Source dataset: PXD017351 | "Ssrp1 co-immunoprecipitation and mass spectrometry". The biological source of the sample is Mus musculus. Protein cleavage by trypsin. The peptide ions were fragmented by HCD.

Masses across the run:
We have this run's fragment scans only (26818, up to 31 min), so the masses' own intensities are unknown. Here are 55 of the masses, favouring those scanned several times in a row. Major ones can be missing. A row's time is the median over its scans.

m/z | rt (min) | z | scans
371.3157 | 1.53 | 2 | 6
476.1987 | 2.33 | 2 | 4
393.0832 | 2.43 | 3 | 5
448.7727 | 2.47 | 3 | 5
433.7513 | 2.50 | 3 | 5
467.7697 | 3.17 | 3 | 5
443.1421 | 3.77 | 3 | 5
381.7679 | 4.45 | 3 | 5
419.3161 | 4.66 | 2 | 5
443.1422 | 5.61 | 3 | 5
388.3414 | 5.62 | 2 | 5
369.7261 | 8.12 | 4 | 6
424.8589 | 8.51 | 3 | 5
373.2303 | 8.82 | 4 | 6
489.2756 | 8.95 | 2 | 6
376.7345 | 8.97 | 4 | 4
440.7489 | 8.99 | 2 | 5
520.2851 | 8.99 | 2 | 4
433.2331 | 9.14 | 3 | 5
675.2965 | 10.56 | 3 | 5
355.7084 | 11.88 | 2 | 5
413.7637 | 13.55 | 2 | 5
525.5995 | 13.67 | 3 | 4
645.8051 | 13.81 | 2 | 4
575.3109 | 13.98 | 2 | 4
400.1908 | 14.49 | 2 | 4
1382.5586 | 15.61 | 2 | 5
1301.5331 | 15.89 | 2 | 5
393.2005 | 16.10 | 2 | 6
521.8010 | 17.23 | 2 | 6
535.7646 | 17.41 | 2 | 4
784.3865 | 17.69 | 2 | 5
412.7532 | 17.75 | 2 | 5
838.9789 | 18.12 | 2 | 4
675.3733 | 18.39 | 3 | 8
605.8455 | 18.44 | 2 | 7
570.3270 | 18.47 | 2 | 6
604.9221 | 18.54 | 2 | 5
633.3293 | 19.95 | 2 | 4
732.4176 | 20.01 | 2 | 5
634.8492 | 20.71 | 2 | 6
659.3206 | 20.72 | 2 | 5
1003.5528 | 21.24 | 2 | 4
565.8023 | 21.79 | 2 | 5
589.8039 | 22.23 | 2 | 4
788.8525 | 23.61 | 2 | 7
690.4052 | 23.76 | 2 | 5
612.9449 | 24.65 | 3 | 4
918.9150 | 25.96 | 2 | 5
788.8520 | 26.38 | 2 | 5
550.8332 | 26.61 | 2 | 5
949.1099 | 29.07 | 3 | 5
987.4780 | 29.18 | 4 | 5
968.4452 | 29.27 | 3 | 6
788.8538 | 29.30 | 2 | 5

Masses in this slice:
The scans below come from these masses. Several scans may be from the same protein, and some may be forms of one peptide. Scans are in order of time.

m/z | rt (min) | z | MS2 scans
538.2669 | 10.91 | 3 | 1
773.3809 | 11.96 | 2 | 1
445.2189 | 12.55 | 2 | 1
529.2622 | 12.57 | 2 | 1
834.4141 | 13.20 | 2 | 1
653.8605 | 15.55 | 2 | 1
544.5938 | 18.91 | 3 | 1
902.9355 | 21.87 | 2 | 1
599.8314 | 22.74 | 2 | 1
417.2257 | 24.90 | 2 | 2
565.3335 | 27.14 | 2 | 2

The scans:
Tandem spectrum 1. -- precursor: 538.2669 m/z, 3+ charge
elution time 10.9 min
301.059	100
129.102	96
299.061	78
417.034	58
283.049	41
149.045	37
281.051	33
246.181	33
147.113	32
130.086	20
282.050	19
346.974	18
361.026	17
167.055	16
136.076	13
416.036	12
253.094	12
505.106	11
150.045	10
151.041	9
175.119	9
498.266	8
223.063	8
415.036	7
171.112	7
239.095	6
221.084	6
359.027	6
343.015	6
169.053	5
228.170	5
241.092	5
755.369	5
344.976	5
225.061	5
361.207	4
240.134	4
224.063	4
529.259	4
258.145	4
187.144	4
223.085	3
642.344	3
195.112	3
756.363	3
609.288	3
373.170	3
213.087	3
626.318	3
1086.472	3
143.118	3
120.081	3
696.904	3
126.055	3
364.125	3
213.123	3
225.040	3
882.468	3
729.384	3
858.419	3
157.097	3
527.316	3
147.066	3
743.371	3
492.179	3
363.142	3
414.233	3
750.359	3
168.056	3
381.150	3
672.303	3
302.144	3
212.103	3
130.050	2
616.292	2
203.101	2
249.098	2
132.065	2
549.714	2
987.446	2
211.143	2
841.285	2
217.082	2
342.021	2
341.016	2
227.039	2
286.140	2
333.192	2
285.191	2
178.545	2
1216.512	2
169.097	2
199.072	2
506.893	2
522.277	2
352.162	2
Rank 1: LGVKEDSEEQHDVK (prob. 0.99)
Ion assignments:
y1-H2O	129.102
y1-NH3	130.086
a2	143.118
y1	147.113
b2	171.112
y2-H2O	228.170
y2	246.181
y3	361.207
y4	498.266
b5	527.316
y5-NH3	609.288
y5	626.318
b6	642.344
y11^2	672.303
b7	729.384
y13^2	750.359
y6	755.369
b8	858.419
b9	987.446
y9	1086.472

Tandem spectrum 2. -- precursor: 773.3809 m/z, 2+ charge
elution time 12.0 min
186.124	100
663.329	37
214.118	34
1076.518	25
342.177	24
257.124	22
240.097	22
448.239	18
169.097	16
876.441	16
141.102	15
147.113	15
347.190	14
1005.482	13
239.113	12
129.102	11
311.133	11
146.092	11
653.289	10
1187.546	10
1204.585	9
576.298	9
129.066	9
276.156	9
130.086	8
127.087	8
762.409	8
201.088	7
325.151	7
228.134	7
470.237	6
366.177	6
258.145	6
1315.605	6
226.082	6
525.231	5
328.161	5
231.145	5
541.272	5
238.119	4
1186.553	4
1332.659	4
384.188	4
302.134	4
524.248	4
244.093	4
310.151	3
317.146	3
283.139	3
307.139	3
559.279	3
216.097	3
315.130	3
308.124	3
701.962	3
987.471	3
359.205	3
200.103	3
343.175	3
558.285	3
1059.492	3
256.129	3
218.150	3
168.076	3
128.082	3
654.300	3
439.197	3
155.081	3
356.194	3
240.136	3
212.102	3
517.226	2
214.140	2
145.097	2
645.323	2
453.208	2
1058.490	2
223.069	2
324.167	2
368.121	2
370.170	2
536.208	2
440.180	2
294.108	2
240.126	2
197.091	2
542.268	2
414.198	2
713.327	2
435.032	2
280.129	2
Rank 1: NVQQAENVSQTAEK (prob. 0.99)
Ion assignments:
y1-H2O	129.102
y1-NH3	130.086
y1	147.113
a2	186.124
b2-NH3	197.091
QA internal	200.103
AE internal	201.088
b2	214.118
SQ internal	216.097
EN-H2O internal	226.082
VQ internal	228.134
EN internal	244.093
QQ internal	257.124
y2-H2O	258.145
y2	276.156
TAE internal	302.134
AEN internal	315.130
SQT internal	317.146
b3-H2O	324.167
b3-NH3	325.151
QQA internal	328.161
b3	342.177
y3	347.190
VQQ internal	356.194
AENV internal	414.198
y4	448.239
b4-NH3	453.208
b4	470.237
b5-NH3	524.248
b5	541.272
y5-H2O	558.285
y5	576.298
y6-H2O	645.323
b6-NH3	653.289
y6	663.329
y8	876.441
y9-H2O	987.471
y9	1005.482
y10-NH3	1059.492
y10	1076.518
y11-NH3	1187.546
y11	1204.585
y12-NH3	1315.605

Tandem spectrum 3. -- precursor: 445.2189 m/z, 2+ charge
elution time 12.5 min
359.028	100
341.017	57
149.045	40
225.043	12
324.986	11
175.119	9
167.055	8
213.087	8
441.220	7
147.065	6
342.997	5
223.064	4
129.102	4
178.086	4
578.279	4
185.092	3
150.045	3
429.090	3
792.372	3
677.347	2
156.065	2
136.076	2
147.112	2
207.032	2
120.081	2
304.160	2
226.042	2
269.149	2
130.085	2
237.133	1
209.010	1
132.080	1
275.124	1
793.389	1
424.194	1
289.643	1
Rank 1: PDVHHER (prob. 0.90)
Ion assignments:
y1	175.119
a2	185.092
b2	213.087
y4^2	289.643
y2	304.160
y3-NH3	424.194
y3	441.220
y4	578.279
y5	677.347
y6	792.372

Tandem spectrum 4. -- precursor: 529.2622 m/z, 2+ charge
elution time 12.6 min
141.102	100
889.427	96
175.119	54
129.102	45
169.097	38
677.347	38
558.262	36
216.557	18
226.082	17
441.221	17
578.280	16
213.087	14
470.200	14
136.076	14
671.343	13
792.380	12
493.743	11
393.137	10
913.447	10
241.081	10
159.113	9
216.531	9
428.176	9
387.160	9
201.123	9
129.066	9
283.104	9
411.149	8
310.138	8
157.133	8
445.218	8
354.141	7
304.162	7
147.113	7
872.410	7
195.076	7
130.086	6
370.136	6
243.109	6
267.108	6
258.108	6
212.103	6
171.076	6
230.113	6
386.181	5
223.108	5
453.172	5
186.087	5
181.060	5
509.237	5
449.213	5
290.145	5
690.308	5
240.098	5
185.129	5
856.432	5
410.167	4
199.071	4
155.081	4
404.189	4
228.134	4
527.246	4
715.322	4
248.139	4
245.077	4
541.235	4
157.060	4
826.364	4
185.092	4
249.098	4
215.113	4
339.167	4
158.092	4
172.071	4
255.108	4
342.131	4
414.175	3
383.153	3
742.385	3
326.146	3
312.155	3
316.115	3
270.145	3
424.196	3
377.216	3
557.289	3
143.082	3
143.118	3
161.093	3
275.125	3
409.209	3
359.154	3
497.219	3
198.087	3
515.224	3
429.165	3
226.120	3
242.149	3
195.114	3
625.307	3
Compared with scan 3, the neutral mass is about 168.09 Da heavier. Recurring here: scan 3's y1, y2, y3, y4, y5 and y6.
Rank 1: APPDVHHER (prob. 0.99)
Ion assignments:
a2	141.102
y1-NH3	158.092
b2	169.097
y1	175.119
PD-CO internal	185.092
PP internal	195.114
PD internal	213.087
b3-H2O	248.139
HE-H2O internal	249.098
HE internal	267.108
HH internal	275.125
y2	304.162
PPD internal	310.138
PDV internal	312.155
PPDV internal	409.209
y3-NH3	424.196
y3	441.221
y7^2	445.218
PDVH internal	449.213
y8^2	493.743
y4	578.280
y5	677.347
y6	792.380
y7	889.427

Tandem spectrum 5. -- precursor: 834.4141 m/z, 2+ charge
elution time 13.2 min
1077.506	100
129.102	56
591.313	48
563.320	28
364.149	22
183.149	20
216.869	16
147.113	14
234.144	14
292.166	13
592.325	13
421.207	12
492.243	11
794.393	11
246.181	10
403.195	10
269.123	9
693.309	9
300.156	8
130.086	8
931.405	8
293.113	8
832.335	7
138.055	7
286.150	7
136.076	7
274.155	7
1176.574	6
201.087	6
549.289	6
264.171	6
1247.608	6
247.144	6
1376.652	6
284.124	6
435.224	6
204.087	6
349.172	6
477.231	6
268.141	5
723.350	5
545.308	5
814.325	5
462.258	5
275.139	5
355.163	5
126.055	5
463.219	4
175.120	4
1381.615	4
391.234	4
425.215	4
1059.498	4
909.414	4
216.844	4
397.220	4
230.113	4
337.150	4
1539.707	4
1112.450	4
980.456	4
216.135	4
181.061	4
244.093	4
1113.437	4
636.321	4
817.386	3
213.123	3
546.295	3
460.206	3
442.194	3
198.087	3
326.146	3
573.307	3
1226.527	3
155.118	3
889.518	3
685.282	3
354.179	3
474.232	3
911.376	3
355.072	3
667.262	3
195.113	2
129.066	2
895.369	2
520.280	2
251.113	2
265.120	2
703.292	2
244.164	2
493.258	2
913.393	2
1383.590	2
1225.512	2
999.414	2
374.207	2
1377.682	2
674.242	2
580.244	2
Rank 1: KYEAVPADASSSSEVK (prob. 0.99)
Ion assignments:
y1-H2O	129.102
y1-NH3	130.086
immonium Y	136.076
y1	147.113
EA internal	201.087
y2	246.181
a2	264.171
YE-CO internal	265.120
b2-H2O	274.155
b2-NH3	275.139
PAD internal	284.124
b2	292.166
YE internal	293.113
EAV internal	300.156
PADA internal	355.163
YEA internal	364.149
b3-H2O	403.195
b3	421.207
PADAS internal	442.194
y4	462.258
YEAV internal	463.219
b4-H2O	474.232
b4	492.243
y5	549.289
a5	563.320
b5-H2O	573.307
b5	591.313
y6	636.321
y7	723.350
y8	794.393
y9	909.414
y10	980.456
y11-H2O	1059.498
y11	1077.506
y12	1176.574
y13	1247.608
y14	1376.652
y15	1539.707

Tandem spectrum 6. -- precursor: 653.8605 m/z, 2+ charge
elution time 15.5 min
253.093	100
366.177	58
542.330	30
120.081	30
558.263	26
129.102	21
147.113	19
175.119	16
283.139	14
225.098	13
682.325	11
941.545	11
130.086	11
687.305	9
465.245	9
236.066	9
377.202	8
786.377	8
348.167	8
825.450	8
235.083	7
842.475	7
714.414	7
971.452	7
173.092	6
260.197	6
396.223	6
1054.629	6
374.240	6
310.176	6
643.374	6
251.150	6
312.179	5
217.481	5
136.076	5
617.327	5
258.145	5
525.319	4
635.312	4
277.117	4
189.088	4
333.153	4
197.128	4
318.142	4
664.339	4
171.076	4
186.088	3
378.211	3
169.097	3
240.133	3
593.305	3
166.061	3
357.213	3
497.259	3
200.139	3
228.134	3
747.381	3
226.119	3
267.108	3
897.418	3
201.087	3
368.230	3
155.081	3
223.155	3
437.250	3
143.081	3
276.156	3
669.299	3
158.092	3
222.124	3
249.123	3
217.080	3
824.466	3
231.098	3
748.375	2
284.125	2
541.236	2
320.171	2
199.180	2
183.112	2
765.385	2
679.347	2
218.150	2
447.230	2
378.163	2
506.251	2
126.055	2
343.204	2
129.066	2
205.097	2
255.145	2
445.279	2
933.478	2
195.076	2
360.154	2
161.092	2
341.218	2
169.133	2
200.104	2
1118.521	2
Rank 1: DHLVQATPANLK (prob. 0.99)
Ion assignments:
y1-H2O	129.102
y1-NH3	130.086
y1	147.113
AT-H2O internal	155.081
AN-CO internal	158.092
PA internal	169.097
AT internal	173.092
AN internal	186.088
QA internal	200.104
VQ-CO internal	200.139
HL-CO internal	223.155
a2	225.098
VQ internal	228.134
b2-H2O	235.083
HL internal	251.150
b2	253.093
y2	260.197
PAN internal	283.139
LVQ internal	341.218
b3-H2O	348.167
y3-NH3	357.213
b3	366.177
y3	374.240
PANL internal	396.223
a4	437.250
y4	445.279
b4-H2O	447.230
b4	465.245
y5	542.330
b5	593.305
y6	643.374
b6	664.339
y7	714.414
b7-H2O	747.381
b7	765.385
y8-H2O	824.466
y8-NH3	825.450
y8	842.475
b9	933.478
y9	941.545
y10	1054.629

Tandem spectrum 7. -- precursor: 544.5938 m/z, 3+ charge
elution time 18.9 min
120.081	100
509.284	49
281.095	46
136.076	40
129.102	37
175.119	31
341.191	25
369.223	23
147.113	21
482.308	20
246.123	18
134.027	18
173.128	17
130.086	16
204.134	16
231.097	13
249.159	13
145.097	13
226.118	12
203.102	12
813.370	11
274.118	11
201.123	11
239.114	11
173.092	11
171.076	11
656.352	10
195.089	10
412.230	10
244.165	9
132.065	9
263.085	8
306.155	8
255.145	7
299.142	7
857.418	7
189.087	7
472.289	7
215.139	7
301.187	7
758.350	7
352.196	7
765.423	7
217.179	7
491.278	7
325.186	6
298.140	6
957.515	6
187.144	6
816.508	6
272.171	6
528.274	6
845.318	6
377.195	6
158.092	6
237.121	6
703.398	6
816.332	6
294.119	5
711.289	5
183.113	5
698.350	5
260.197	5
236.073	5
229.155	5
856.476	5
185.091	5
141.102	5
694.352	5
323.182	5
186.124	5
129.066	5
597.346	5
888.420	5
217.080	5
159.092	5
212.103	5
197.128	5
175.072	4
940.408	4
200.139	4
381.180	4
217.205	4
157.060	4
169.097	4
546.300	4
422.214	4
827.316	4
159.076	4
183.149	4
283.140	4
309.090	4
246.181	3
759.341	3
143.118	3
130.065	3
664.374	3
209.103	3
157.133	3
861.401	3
Rank 1: C[+58.0055]FQTHTSLFPAHGK (prob. 0.90)
Ion assignments:
immonium F	120.081
y1-H2O	129.102
y1-NH3	130.086
a1	134.027
y1	147.113
y2-H2O	186.124
y2	204.134
y5^2	255.145
a2	281.095
PAH internal	306.155
b2	309.090
y3-H2O	323.182
y3	341.191
y4	412.230
y5	509.284
y6	656.352
b7-H2O	845.318
y9	957.515

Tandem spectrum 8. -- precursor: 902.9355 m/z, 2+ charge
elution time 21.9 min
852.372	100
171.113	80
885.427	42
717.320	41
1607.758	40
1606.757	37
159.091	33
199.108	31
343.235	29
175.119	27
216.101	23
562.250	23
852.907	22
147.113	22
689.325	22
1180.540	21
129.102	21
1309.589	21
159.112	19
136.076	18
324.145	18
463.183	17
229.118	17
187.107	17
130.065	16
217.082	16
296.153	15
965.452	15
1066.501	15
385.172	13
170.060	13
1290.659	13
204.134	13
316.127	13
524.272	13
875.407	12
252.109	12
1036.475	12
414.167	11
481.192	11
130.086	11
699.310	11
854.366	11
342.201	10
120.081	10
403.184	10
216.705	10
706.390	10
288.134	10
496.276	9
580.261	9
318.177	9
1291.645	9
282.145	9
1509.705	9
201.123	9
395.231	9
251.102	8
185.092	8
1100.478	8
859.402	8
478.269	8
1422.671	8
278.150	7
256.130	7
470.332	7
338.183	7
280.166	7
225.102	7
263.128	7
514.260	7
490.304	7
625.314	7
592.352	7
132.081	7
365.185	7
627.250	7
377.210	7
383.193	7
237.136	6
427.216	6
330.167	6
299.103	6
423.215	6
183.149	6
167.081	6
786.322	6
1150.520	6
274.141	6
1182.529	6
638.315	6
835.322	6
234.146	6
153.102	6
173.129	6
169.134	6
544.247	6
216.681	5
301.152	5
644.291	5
Rank 1: TPPSLENTLPQC[+58.0055]YQR (prob. 0.90)
Ion assignments:
immonium Y	136.076
a2	171.113
y1	175.119
b2	199.108
b3-H2O	278.150
PPS internal	282.145
SLE internal	330.167
b4-H2O	365.185
b4	383.193
PPSL internal	395.231
PSLE internal	427.216
b5-H2O	478.269
b5	496.276
PPSLE internal	524.272
b6	625.314
y4	627.250
PPSLEN internal	638.315
y6	852.372
y7	965.452
y8	1066.501
y9	1180.540
y10	1309.589
y11	1422.671
y12	1509.705
y13	1606.757
y13+i	1607.758

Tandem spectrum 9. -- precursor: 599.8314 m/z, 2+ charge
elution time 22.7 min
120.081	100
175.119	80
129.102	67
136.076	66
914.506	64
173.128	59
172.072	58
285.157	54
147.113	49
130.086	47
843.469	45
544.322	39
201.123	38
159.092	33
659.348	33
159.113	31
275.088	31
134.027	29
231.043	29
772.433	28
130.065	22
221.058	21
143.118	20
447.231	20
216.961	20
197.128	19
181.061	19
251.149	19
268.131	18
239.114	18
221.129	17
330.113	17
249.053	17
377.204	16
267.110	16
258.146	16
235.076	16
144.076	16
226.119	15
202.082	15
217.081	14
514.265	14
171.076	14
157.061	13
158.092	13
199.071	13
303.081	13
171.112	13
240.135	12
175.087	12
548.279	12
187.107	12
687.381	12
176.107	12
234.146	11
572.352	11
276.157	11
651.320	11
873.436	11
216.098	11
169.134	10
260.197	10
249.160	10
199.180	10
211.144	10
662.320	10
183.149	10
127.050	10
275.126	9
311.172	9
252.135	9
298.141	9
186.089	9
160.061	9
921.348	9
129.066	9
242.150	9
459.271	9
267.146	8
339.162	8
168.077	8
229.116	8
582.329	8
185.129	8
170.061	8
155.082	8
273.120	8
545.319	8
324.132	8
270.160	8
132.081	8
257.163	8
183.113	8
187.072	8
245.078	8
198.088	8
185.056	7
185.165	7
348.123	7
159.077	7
Rank 1: NGLAALDANIAR (prob. 0.99)
Ion assignments:
a2	144.076
y1-NH3	158.092
b2	172.072
y1	175.119
GLA internal	242.150
a3	257.163
b3-H2O	267.146
b3-NH3	268.131
b3	285.157
b4-NH3	339.162
y5	544.322
y6	659.348
y7	772.433
y8	843.469
y9	914.506

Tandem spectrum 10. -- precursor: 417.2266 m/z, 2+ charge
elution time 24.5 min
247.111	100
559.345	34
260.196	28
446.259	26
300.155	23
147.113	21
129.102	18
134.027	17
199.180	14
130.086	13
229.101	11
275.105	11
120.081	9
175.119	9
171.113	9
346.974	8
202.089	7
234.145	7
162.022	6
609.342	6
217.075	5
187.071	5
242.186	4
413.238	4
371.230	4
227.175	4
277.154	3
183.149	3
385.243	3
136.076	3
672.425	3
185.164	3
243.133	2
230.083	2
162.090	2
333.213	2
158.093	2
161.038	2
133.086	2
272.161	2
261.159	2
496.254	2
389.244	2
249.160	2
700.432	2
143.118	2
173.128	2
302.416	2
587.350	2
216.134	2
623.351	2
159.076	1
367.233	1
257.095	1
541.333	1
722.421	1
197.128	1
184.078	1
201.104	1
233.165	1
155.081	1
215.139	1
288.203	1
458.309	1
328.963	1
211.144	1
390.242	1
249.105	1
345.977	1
Rank 1: C[+58.0055]LLGELK (prob. 0.90)
Ion assignments:
y1-H2O	129.102
y1-NH3	130.086
a1	134.027
LG-CO internal	143.118
y1	147.113
GE-CO internal	159.076
LG internal	171.113
GE internal	187.071
LL-CO internal	199.180
EL-CO internal	215.139
LL internal	227.175
y2-H2O	242.186
EL internal	243.133
a2	247.111
b2-H2O	257.095
y2	260.196
b2	275.105
LGE internal	300.155
y3-H2O	371.230
LLGE internal	413.238
y4	446.259
y5-H2O	541.333
y5	559.345
y6	672.425

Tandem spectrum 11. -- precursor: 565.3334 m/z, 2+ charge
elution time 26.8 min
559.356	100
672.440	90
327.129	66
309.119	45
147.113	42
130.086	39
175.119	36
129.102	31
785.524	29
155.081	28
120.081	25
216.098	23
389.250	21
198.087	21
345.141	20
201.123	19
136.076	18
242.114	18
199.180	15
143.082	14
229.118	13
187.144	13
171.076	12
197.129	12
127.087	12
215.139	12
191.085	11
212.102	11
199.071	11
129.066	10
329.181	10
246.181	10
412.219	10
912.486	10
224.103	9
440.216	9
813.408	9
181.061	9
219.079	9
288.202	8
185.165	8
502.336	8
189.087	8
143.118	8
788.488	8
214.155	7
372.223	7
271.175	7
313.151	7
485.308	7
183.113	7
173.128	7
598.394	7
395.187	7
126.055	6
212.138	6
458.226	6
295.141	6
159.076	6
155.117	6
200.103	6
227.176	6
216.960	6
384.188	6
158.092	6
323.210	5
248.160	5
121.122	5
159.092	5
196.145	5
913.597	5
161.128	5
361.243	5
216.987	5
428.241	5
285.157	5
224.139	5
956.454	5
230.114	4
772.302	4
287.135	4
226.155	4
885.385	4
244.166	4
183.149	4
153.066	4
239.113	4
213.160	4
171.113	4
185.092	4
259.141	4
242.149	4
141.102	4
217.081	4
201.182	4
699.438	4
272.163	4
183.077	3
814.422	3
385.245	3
Rank 1: ESQILGITLR (prob. 0.99)
Ion assignments:
y1-NH3	158.092
y1	175.119
a2	189.087
b2-H2O	199.071
b2	217.081
y2-NH3	271.175
GIT internal	272.163
y2	288.202
b3-H2O	327.129
SQI internal	329.181
b3	345.141
y3-NH3	372.223
LGIT internal	385.245
y3	389.250
b4-H2O	440.216
b4	458.226
y4-NH3	485.308
y4	502.336
y5	559.356
y6	672.440
y7	785.524

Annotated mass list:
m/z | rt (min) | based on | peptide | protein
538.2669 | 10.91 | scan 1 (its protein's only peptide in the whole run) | LGVKEDSEEQHDVK | Rhox5 (rests on one peptide)
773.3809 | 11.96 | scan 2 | NVQQAENVSQTAEK | Ccdc14
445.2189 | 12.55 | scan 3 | PDVHHER | Slc30a7
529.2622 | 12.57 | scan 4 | APPDVHHER | Slc30a7
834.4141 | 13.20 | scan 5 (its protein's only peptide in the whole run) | KYEAVPADASSSSEVK | Dppa4 (rests on one peptide)
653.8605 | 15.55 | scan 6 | DHLVQATPANLK | Itih3
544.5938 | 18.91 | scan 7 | C[+58.0055]FQTHTSLFPAHGK | Ccdc14
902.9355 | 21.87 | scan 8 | TPPSLENTLPQC[+58.0055]YQR | Slc30a7
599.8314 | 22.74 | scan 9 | NGLAALDANIAR | Ccdc14
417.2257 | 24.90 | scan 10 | C[+58.0055]LLGELK | Ccdc14
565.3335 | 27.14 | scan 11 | ESQILGITLR | Ccdc14

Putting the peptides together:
- Scans 2, 7, 9, 10 and 11: 5 peptides of Coiled-coil domain-containing protein 14 (Ccdc14, Q8K2J4). These scans cover residues 342-355, 409-422, 428-434, 604-613 and 911-922 of its 934 residues.
- Scans 3, 4 and 8: 3 peptides of Zinc transporter 7 (Slc30a7, Q9JKN1). These scans cover residues 132-140 and 299-313 of its 378 residues.